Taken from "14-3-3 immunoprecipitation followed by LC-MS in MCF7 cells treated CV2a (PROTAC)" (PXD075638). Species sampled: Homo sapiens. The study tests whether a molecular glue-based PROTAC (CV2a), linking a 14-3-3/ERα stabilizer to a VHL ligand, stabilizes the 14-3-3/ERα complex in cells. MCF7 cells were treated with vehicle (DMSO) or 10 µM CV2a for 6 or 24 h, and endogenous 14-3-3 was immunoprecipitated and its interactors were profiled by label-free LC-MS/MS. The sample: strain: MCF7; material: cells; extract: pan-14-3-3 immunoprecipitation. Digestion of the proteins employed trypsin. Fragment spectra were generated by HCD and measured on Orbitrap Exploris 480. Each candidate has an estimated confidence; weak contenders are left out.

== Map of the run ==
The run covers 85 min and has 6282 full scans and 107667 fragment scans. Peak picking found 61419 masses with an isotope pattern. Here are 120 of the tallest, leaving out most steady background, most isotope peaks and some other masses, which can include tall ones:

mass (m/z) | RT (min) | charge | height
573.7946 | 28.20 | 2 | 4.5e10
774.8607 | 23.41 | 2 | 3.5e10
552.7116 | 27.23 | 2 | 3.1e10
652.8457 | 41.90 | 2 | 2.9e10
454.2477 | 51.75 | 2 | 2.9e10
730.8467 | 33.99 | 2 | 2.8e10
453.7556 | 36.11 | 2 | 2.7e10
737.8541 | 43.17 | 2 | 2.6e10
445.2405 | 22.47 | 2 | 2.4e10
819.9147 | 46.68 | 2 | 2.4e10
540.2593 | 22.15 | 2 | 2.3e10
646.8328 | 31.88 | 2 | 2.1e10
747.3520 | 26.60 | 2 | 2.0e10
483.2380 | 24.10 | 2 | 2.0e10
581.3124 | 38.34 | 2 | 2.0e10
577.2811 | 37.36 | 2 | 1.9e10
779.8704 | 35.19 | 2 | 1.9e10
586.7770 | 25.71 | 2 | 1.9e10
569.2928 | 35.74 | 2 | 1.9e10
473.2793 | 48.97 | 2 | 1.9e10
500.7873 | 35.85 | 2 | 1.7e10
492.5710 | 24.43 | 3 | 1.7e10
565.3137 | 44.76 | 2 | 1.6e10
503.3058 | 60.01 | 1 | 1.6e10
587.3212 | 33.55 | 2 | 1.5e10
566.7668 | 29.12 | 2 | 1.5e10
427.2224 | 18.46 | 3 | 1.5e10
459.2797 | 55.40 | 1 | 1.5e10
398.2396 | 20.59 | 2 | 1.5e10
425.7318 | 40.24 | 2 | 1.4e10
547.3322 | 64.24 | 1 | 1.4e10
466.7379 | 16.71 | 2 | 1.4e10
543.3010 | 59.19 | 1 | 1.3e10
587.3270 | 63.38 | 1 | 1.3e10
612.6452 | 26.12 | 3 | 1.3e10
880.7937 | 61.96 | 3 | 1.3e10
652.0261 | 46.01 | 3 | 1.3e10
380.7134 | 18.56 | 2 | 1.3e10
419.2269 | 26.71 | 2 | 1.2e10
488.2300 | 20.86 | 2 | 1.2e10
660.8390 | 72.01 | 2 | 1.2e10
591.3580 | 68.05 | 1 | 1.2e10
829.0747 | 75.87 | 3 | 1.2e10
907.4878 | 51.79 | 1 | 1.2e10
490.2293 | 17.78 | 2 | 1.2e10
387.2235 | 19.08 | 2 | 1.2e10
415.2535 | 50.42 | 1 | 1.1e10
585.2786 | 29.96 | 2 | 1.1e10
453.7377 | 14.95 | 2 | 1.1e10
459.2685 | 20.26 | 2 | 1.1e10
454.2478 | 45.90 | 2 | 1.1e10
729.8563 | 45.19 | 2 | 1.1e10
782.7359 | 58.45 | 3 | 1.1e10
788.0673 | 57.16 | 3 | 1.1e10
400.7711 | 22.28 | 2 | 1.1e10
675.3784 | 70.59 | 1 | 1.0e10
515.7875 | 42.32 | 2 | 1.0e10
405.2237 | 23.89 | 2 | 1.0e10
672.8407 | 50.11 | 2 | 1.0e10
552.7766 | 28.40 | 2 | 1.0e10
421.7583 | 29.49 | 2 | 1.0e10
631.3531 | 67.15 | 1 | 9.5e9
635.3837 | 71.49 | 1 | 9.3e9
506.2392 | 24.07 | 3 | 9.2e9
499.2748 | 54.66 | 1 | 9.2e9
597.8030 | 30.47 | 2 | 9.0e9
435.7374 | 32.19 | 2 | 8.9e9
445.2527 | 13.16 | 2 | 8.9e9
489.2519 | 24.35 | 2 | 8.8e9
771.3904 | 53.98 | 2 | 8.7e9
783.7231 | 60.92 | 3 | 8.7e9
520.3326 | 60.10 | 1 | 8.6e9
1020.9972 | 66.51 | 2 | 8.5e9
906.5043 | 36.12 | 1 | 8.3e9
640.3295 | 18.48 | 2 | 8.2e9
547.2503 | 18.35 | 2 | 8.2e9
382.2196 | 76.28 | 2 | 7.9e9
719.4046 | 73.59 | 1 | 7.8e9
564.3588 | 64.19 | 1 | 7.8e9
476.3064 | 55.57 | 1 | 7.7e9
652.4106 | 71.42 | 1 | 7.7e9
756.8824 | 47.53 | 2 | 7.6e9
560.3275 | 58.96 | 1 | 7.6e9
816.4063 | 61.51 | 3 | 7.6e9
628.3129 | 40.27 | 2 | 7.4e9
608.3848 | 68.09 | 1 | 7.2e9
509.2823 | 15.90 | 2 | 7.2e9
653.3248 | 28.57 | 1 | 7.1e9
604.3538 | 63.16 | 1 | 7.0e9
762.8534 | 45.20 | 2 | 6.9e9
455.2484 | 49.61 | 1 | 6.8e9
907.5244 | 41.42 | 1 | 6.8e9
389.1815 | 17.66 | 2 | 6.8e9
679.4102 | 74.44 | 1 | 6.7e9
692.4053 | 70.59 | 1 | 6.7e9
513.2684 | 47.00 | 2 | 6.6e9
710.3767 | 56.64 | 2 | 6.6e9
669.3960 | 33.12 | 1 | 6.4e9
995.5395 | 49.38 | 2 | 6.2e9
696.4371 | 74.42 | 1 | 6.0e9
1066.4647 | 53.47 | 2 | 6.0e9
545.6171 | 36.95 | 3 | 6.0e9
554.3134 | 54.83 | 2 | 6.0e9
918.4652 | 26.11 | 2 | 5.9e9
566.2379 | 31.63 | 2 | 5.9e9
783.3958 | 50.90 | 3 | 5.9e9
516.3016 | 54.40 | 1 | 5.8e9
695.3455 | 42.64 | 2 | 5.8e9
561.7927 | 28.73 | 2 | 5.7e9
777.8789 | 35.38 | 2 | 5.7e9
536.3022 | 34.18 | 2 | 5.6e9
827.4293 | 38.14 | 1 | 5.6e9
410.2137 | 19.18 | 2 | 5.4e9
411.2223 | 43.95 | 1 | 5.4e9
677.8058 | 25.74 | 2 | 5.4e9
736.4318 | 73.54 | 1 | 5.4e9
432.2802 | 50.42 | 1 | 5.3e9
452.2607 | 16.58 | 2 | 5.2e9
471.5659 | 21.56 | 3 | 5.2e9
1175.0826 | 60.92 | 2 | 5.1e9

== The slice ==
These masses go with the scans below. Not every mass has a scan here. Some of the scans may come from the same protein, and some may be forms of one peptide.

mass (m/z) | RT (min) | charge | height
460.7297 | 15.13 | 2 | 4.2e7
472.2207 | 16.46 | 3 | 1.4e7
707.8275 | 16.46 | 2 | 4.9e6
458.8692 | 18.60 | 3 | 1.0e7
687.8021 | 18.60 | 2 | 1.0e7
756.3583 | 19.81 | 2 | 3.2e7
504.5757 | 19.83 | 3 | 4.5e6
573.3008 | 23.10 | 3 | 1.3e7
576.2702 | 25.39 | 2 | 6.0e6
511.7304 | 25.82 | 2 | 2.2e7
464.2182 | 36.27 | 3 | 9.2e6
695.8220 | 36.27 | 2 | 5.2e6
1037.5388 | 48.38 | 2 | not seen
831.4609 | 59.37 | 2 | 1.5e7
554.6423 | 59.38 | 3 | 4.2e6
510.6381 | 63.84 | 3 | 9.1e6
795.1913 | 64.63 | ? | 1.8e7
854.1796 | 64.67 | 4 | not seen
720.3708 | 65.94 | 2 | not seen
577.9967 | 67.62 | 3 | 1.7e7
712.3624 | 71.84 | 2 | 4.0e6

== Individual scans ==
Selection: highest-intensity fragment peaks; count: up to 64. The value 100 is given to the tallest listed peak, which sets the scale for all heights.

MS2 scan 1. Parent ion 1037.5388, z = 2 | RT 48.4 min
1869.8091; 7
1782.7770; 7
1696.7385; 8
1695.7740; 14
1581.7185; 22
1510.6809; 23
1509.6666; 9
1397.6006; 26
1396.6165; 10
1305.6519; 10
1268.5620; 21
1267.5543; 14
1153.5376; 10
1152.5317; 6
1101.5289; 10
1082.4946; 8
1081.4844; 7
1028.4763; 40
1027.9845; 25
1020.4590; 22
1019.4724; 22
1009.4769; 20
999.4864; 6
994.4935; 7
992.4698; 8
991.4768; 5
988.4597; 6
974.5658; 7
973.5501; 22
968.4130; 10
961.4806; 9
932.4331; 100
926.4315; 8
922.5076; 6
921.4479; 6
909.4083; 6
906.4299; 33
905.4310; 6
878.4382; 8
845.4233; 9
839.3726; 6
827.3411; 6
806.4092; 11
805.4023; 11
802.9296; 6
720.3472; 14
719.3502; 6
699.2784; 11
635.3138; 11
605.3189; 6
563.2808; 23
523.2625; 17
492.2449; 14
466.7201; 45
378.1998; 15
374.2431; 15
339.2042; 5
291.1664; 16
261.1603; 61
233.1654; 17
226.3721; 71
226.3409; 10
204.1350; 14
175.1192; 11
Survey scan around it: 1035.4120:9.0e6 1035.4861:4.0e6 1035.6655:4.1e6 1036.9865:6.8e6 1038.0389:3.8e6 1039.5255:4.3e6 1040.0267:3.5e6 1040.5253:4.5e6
Best candidate: PSSSIQQMEIPLKPAYER (toss-up, 40%); else another sequence or form (toss-up, 60%)
Assigned peaks:
175.1192 y1
635.3138 y5
973.5501 y8
988.4597 b9
1101.5289 b10

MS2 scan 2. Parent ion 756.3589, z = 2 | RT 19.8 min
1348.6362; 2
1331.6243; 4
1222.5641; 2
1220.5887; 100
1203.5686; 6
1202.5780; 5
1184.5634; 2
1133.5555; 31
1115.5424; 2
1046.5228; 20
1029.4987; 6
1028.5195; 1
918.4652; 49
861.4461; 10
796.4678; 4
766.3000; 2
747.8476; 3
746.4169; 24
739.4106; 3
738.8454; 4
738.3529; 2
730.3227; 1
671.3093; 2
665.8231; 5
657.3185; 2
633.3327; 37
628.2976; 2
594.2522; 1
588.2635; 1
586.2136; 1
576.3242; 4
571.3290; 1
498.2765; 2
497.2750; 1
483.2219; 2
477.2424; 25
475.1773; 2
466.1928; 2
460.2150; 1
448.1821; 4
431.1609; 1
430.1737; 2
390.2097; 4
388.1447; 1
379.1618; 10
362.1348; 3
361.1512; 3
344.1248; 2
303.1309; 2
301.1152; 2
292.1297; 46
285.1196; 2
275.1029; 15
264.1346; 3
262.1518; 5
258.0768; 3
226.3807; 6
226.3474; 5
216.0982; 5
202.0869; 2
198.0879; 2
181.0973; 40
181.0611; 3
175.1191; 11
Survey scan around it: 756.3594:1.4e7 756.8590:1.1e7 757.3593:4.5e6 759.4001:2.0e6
Best candidate: YQSSQGDIGVSQSR (near certain, 99%)
Assigned peaks:
175.1191 y1
198.0879 internal QS-18
216.0982 internal QS
262.1518 y2
264.1346 a2
275.1029 b2-17
285.1196 internal QSS-18
292.1297 b2
301.1152 internal QGD
303.1309 internal QSS
361.1512 b3-18
362.1348 b3-17
379.1618 b3
388.1447 internal SQGD
390.2097 y3
448.1821 b4-18
460.2150 y4-17
466.1928 b4
477.2424 y4
594.2522 b5
633.3327 y6
665.8231 y13-18^2+
746.4169 y7
747.8476 precursor-17^2+
766.3000 b7
861.4461 y8
918.4652 y9
1028.5195 y10-18
1029.4987 y10-17
1046.5228 y10
1115.5424 y11-18
1133.5555 y11
1202.5780 y12-18
1203.5686 y12-17
1220.5887 y12
1331.6243 y13-17
1348.6362 y13

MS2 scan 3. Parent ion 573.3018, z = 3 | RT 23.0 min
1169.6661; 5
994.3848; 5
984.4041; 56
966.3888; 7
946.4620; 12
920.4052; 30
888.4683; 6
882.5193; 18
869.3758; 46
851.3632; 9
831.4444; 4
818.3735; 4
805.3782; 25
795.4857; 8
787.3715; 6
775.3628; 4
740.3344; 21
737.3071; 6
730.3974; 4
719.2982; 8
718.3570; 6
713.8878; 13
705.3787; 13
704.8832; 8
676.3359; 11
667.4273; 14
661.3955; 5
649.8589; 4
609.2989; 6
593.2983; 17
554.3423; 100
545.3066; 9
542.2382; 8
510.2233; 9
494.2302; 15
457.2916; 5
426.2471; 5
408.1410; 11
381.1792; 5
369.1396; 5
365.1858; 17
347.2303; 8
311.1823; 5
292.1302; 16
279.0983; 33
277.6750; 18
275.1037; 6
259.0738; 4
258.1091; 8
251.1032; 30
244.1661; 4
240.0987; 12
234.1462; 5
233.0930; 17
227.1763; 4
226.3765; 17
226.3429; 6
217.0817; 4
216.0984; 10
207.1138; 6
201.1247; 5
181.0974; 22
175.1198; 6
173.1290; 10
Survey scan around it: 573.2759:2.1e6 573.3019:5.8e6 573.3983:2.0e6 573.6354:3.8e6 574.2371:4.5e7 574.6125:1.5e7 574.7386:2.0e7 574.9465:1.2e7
Best candidate: YQQETSVSQLPGRPK (near certain, 99%)
Assigned peaks:
244.1661 y2
275.1037 b2-17
277.6750 y5^2+
292.1302 b2
311.1823 internal PGR
457.2916 y4
554.3423 y5
649.8589 y12^2+
667.4273 y6
704.8832 y13-18^2+
705.3787 y13-17^2+
713.8878 y13^2+
719.2982 b6-18
737.3071 b6
795.4857 y7
818.3735 b7-18
882.5193 y8
1169.6661 y11
Likely also present: YDEM(ox)VESMK (2+), giving b2 279.0983, y3 365.1858, b3 408.1410, y4 494.2302, y5 593.2983, y6 740.3344, y7 869.3758, y8 984.4041

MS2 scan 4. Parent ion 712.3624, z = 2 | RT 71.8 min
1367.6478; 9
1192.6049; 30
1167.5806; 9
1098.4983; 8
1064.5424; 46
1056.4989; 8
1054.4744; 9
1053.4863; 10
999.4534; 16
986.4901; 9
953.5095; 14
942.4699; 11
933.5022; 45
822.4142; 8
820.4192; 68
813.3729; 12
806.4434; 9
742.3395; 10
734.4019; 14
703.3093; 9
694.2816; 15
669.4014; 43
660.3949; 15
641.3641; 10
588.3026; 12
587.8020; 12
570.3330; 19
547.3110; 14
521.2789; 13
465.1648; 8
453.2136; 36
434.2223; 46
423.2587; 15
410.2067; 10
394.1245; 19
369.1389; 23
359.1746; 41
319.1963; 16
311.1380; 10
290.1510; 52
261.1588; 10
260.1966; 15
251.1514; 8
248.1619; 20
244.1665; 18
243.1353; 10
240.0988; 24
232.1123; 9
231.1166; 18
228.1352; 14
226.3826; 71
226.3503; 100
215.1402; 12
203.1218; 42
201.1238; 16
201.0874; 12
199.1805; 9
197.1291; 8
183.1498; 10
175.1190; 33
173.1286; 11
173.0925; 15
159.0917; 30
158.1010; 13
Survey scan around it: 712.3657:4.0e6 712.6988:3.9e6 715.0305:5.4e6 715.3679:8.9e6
Best candidate: MVQMIC(cam)LLC(cam)VR as its M+1 isotope (near certain, 99%)
Assigned peaks:
175.1190 y1
203.1218 a2
231.1166 b2
359.1746 b3
434.2223 y3
547.3110 y4
660.3949 y5
820.4192 y6
933.5022 y7
1064.5424 y8
1192.6049 y9

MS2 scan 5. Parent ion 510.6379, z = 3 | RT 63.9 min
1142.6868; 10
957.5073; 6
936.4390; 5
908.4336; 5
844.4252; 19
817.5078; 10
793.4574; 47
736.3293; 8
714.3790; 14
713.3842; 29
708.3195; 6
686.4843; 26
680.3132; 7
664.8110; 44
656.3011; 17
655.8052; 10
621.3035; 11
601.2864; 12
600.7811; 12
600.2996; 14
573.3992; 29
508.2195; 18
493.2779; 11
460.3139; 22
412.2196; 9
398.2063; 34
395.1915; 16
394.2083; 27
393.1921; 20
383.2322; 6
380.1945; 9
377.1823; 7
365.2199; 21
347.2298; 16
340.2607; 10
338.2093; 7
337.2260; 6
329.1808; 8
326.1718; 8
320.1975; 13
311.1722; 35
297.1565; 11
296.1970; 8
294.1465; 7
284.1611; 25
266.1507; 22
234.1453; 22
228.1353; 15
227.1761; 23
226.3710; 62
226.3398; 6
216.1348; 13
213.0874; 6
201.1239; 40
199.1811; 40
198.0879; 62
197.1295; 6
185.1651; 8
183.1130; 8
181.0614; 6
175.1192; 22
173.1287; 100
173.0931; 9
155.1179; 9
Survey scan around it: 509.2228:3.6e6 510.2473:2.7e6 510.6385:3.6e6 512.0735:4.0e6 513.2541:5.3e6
Best candidate: ATSKPDIMIILLSK (near certain, 99%)
Assigned peaks:
173.0931 b2
216.1348 y2-18
234.1453 y2
347.2298 y3
460.3139 y4
573.3992 y5
600.2996 b6
686.4843 y6
713.3842 b7
844.4252 b8
957.5073 b9
1142.6868 y10

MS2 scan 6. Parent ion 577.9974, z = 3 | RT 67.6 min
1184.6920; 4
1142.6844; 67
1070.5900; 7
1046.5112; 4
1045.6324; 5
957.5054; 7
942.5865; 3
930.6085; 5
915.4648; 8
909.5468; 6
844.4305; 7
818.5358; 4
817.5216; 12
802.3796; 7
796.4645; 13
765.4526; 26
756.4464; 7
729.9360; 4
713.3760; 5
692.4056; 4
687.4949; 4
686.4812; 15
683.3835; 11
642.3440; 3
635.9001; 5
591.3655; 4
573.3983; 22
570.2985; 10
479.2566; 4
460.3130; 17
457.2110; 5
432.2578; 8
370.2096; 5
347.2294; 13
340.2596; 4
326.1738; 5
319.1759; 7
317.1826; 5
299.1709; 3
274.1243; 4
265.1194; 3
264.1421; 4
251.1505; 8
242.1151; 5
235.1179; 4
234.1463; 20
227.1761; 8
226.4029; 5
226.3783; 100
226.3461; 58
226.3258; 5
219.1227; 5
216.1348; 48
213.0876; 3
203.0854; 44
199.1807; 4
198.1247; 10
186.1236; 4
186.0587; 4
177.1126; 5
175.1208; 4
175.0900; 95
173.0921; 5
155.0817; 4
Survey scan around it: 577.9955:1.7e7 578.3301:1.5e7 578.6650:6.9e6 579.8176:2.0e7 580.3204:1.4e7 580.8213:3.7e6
Compared with scan 5, the neutral mass is about 202.08 Da heavier. Recurring here: that scan's y2, y3, y4, y5, y6 and y10. Moved by the same mass: scan 5's b6 to 802.3796 (b8 here), b7 to 915.4648 (b9 here), b8 to 1046.5112 (b10 here).
Best candidate: AMATSKPDIMIILLSK (near certain, 99%)
Assigned peaks:
155.0817 internal AT-18
173.0921 internal AT
175.0900 a2
199.1807 internal II-28
203.0854 b2
213.0876 internal PD
216.1348 y2-18
227.1761 internal II
234.1463 y2
274.1243 b3
299.1709 internal TSK-18
317.1826 internal TSK
326.1738 internal PDI
340.2596 internal IIL
347.2294 y3
457.2110 internal PDIM
460.3130 y4
570.2985 internal PDIMI
573.3983 y5
635.9001 y11^2+
683.3835 internal PDIMII
686.4812 y6
729.9360 y13^2+
756.4464 y14-18^2+
765.4526 y14^2+
802.3796 b8
817.5216 y7
915.4648 b9
930.6085 y8
1045.6324 y9
1046.5112 b10
1142.6844 y10

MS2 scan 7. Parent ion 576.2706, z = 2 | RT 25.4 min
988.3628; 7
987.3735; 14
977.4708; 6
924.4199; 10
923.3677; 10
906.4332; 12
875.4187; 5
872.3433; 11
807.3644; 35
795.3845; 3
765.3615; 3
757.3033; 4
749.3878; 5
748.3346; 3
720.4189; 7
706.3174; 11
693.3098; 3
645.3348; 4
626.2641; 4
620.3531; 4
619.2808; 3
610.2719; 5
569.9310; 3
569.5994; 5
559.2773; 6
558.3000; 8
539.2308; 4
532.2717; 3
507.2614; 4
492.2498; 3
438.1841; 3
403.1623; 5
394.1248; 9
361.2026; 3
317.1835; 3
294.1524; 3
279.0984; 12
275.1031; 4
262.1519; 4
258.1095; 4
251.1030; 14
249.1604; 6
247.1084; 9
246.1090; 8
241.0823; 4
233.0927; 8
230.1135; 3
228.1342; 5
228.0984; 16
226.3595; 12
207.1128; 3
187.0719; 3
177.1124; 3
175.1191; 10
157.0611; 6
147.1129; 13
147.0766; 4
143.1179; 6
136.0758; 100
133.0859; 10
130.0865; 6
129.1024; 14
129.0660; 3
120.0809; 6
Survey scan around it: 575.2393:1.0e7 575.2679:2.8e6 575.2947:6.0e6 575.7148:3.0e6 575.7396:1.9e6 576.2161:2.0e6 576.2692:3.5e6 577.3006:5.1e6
Best candidate: SSAVTSEEWR (near certain, 99%)
Assigned peaks:
147.0766 a2
157.0611 b2-18
175.1191 y1
228.0984 b3-18
246.1090 b3
361.2026 y2
619.2808 y4
706.3174 y5
807.3644 y6
906.4332 y7
977.4708 y8
Likely also present: YDDM(ox)ATC(cam)MK (2+), giving y1 147.1129, b2 279.0984, b3 394.1248, y3 438.1841, y4 539.2308, y5 610.2719, y6 757.3033

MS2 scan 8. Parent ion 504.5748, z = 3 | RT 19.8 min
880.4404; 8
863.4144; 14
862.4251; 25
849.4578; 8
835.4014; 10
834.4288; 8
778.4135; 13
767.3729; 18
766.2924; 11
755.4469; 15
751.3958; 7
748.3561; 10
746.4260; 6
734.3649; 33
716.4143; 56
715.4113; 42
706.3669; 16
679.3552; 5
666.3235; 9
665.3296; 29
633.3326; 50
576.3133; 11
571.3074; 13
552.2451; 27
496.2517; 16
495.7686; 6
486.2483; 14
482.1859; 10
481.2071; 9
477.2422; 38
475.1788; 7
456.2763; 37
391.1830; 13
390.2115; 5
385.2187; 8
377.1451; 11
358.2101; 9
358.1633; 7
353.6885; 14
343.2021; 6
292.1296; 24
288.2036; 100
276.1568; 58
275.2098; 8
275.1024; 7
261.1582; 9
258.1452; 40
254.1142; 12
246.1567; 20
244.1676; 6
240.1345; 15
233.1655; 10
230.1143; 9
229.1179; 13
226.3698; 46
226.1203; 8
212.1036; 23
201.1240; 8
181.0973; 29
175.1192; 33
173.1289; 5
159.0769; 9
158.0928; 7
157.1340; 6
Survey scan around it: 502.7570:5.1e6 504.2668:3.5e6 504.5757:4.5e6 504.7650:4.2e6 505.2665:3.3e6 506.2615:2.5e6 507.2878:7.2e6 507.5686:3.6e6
The same neutral mass as scan 2, in a different charge state and at about the same time. Shared peaks include scan 2's b2, b7, y1, y3, y4, y6 and y7.
Best candidate: YQSSQGDIGVSQSR (near certain, 99%)
Assigned peaks:
158.0928 y1-17
175.1192 y1
275.1024 b2-17
292.1296 b2
390.2115 y3
477.2422 y4
576.3133 y5
633.3326 y6
746.4260 y7
766.2924 b7

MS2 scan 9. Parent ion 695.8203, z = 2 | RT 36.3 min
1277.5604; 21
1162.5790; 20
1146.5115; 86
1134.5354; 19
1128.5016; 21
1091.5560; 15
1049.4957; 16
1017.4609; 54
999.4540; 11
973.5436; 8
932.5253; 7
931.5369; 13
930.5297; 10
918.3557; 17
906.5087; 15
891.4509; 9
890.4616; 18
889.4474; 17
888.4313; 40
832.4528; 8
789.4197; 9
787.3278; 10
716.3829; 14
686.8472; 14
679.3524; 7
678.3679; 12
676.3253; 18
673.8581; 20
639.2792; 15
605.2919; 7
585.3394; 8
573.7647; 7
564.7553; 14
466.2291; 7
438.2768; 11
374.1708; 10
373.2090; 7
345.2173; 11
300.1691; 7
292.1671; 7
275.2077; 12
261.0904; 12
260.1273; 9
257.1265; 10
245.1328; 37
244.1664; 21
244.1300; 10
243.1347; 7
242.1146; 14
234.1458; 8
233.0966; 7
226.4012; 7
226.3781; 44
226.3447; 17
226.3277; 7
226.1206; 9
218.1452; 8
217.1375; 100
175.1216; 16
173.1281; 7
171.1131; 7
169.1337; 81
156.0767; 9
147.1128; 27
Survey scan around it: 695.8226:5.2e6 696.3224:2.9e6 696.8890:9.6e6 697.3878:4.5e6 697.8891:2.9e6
Best candidate: LMEEGDMFYKK (near certain, 99%)
Assigned peaks:
147.1128 y1
217.1375 a2
233.0966 internal ME-28
245.1328 b2
261.0904 internal ME
275.2077 y2
292.1671 internal YK
374.1708 b3
438.2768 y3
564.7553 y9-18^2+
573.7647 y9^2+
585.3394 y4
639.2792 y10^2+
716.3829 y5
888.4313 y7
999.4540 y8-18
1017.4609 y8
1128.5016 y9-18
1146.5115 y9
1277.5604 y10

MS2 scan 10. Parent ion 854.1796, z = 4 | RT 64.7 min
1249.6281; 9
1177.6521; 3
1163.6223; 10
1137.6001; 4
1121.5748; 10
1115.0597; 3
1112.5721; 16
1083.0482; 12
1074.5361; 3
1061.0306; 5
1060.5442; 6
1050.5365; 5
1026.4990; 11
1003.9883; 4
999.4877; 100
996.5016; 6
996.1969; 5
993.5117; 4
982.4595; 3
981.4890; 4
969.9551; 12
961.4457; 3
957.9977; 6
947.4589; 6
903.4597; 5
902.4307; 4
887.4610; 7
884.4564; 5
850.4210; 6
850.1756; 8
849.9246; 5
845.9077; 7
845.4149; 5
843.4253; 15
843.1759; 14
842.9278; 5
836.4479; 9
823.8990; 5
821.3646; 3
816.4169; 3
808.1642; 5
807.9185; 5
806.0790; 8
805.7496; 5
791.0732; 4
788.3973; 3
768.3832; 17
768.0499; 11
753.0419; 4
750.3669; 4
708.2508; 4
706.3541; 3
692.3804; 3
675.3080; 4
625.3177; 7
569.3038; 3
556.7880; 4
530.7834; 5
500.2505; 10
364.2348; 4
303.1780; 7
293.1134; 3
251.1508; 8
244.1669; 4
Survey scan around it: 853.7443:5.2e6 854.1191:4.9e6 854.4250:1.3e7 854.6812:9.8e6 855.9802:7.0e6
Best candidate: not identified

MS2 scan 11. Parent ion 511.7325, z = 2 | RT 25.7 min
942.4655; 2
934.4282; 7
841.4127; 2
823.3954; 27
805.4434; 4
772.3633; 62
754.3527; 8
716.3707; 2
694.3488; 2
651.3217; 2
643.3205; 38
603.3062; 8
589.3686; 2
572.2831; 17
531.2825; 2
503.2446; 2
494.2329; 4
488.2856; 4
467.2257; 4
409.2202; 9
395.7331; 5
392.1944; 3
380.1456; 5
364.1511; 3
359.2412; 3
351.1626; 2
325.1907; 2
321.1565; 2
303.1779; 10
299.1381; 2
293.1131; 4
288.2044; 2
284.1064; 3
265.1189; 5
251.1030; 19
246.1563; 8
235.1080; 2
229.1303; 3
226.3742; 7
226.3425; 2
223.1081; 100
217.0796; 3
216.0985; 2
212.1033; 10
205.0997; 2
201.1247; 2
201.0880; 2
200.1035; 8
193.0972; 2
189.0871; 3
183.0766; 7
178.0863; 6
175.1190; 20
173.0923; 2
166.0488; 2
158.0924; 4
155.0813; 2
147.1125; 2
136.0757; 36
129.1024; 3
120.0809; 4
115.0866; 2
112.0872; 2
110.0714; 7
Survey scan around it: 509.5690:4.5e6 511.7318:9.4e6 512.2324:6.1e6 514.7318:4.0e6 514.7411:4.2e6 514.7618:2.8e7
Best candidate: SYEAYYAR (near certain, 99%)
Assigned peaks:
112.0872 imm(R-17)
136.0757 imm(Y)
158.0924 y1-17
173.0923 internal EA-28
175.1190 y1
183.0766 internal EA-18
201.0880 internal EA
223.1081 a2
229.1303 y2-17
235.1080 internal AY
246.1563 y2
251.1030 b2
265.1189 internal YE-28
293.1131 internal YE
364.1511 internal YEA
380.1456 b3
392.1944 y3-17
409.2202 y3
572.2831 y4
643.3205 y5
754.3527 y6-18
772.3633 y6

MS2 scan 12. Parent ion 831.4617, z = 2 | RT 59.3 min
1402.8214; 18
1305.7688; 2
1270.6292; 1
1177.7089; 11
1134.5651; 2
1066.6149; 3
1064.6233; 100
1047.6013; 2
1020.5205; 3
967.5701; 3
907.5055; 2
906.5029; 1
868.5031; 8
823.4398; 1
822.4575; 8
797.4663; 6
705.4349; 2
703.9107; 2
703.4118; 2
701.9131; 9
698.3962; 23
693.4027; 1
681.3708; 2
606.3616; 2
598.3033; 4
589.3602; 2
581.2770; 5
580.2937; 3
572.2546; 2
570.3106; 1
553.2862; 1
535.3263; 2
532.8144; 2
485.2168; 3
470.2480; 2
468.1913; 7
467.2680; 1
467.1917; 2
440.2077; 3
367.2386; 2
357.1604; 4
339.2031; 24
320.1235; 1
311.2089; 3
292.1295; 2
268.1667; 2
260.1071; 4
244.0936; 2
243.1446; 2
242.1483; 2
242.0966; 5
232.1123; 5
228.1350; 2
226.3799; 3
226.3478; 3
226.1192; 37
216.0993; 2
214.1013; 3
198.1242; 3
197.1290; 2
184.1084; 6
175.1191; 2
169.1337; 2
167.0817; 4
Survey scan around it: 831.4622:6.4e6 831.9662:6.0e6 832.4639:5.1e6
Best candidate: QMPQLPVAVPQQGLR (near certain, 99%)
Assigned peaks:
169.1337 internal PV-28
175.1191 y1
197.1290 internal PV
198.1242 internal PQ-28
226.1192 internal PQ
232.1123 a2
242.0966 b2-18
242.1483 internal QL
260.1071 b2
268.1667 internal PVA
339.2031 internal PQL
357.1604 b3
468.1913 b4-17
470.2480 internal MPQL
485.2168 b4
532.8144 y10^2+
535.3263 internal PQLPV
570.3106 a5
580.2937 b5-18
581.2770 b5-17
589.3602 y11^2+
598.3033 b5
606.3616 internal PQLPVA
681.3708 y6-17
693.4027 y13-17^2+
698.3962 y6
701.9131 y13^2+
797.4663 y7
822.4575 precursor-18^2+
868.5031 y8
967.5701 y9
1047.6013 y10-17
1064.6233 y10
1177.7089 y11
1305.7688 y12
1402.8214 y13

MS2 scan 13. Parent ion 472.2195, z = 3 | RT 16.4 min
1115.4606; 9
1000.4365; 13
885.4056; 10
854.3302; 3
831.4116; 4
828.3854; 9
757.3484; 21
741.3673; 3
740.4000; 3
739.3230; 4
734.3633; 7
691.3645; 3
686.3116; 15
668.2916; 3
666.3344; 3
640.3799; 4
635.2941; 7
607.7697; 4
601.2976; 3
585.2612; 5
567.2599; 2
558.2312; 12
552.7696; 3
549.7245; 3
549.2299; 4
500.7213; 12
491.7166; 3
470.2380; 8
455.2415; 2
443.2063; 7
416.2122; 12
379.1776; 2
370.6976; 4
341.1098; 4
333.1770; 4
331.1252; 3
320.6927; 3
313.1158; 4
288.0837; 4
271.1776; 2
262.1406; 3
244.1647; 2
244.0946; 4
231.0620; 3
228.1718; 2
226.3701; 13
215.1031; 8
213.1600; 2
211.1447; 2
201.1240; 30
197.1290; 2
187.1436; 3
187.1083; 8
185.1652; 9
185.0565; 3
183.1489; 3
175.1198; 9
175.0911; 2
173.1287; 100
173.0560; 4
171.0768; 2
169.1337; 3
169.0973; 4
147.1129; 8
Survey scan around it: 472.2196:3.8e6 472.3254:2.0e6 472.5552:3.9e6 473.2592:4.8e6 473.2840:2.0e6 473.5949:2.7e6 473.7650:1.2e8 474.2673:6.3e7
Best candidate: SLVDN(deam)GAATDHADK (near certain, 99%)
Assigned peaks:
147.1129 y1
173.0560 internal N(deam)G
173.1287 a2
185.1652 internal LV-28
187.1083 internal VD-28
201.1240 b2
213.1600 internal LV
215.1031 internal VD
231.0620 internal DN(deam)
244.0946 internal N(deam)GA
262.1406 y2
288.0837 internal DN(deam)G
333.1770 y3
379.1776 y7^2+
443.2063 y9^2+
470.2380 y4
491.7166 y10-18^2+
500.7213 y10^2+
549.2299 y11-18^2+
549.7245 y11-17^2+
558.2312 y11^2+
585.2612 y5
607.7697 y12^2+
686.3116 y6
757.3484 y7
828.3854 y8
885.4056 y9
1000.4365 y10
1115.4606 y11

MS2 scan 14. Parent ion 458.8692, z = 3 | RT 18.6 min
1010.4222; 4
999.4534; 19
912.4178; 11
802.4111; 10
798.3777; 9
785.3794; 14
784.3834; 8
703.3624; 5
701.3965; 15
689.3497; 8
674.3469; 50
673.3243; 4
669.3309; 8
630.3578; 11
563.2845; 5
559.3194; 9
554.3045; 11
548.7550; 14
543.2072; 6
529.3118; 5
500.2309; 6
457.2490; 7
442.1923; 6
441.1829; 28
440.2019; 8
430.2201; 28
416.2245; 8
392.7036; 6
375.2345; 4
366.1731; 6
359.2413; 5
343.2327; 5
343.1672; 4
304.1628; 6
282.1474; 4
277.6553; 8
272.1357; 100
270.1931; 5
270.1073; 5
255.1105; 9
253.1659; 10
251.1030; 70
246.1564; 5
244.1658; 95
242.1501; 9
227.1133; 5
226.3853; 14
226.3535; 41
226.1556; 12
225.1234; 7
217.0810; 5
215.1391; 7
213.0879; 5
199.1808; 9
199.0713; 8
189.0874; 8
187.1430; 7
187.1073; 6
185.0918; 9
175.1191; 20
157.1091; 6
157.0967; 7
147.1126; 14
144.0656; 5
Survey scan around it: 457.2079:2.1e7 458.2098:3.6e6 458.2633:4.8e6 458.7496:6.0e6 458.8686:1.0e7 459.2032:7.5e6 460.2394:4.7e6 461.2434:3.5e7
Best candidate: DYPSNEDLHER (near certain, 99%)
Assigned peaks:
157.1091 y1-18
175.1191 y1
251.1030 a2
277.6553 y4^2+
304.1628 y2
366.1731 y9^3+
500.2309 y8^2+
543.2072 internal PSNED
548.7550 y9^2+
554.3045 y4
669.3309 y5
798.3777 y6
912.4178 y7
999.4534 y8

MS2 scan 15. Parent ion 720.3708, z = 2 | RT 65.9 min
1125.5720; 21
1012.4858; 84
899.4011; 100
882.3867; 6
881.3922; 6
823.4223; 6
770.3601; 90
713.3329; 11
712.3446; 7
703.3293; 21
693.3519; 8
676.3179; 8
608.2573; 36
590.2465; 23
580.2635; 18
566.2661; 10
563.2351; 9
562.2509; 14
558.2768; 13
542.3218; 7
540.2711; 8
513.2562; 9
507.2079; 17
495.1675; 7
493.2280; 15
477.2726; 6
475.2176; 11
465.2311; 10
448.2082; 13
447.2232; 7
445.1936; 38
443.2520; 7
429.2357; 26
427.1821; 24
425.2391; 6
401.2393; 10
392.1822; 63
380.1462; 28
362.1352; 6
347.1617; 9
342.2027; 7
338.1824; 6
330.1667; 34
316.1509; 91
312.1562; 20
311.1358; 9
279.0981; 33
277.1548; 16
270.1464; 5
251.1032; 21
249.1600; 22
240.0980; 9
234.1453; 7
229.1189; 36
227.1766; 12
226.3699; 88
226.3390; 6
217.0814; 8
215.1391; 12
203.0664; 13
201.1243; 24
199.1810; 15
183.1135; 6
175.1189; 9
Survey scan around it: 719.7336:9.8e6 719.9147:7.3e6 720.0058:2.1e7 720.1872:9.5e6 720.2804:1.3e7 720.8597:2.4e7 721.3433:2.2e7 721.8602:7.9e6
Best candidate: no peptide assigned
A peptide near this m/z would explain some peaks: SDLLLEGFNNYR (2+), giving y1 175.1189, b2 203.0664, b3 316.1509, y2 338.1824, b4 429.2357, b5 542.3218, y4 566.2661, y5 713.3329, y6 770.3601, y7 899.4011, y8 1012.4858, y9 1125.5720

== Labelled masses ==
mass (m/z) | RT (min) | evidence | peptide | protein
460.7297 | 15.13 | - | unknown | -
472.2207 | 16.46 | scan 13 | SLVDN(deam)GAATDHADK | TANC2
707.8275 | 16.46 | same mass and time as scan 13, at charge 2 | SLVDN(deam)GAATDHADK | TANC2
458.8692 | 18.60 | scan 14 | DYPSNEDLHER | TSC2
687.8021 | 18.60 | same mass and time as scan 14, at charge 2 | DYPSNEDLHER | TSC2
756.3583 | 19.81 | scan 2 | YQSSQGDIGVSQSR | TANC2
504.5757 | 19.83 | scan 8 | YQSSQGDIGVSQSR | TANC2
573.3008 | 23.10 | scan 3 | YQQETSVSQLPGRPK | TANC2
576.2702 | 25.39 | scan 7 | SSAVTSEEWR | CEP89
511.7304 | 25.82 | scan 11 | SYEAYYAR | TANC2
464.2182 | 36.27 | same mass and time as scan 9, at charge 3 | LMEEGDMFYKK | TANC2
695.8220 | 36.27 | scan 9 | LMEEGDMFYKK | TANC2
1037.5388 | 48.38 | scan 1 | PSSSIQQMEIPLKPAYER (only a guess) | TANC2, if the peptide is right
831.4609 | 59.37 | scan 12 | QMPQLPVAVPQQGLR | TANC2
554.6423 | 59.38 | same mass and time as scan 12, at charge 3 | QMPQLPVAVPQQGLR | TANC2
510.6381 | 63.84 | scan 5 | ATSKPDIMIILLSK | TANC2
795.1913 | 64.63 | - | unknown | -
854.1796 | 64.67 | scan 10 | unknown | -
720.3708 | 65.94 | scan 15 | unknown | -
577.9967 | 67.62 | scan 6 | AMATSKPDIMIILLSK | TANC2
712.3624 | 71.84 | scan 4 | MVQMIC(cam)LLC(cam)VR as its M+1 isotope | TSC2

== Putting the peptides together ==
- Scans 2, 3, 5, 6, 8, 9, 11, 12 and 13: 8 peptides of Protein TANC2 (TANC2, Q9HCD6). These scans cover residues 1151-1164, 1231-1257, 1324-1331, 1564-1578, 1590-1604 and 1644-1657 of its 1990 residues. Scan 1 may belong here too.
- Scans 4 and 14: 2 peptides of Tuberin (TSC2, P49815). These scans cover residues 129-139 and 198-208 of its 1807 residues.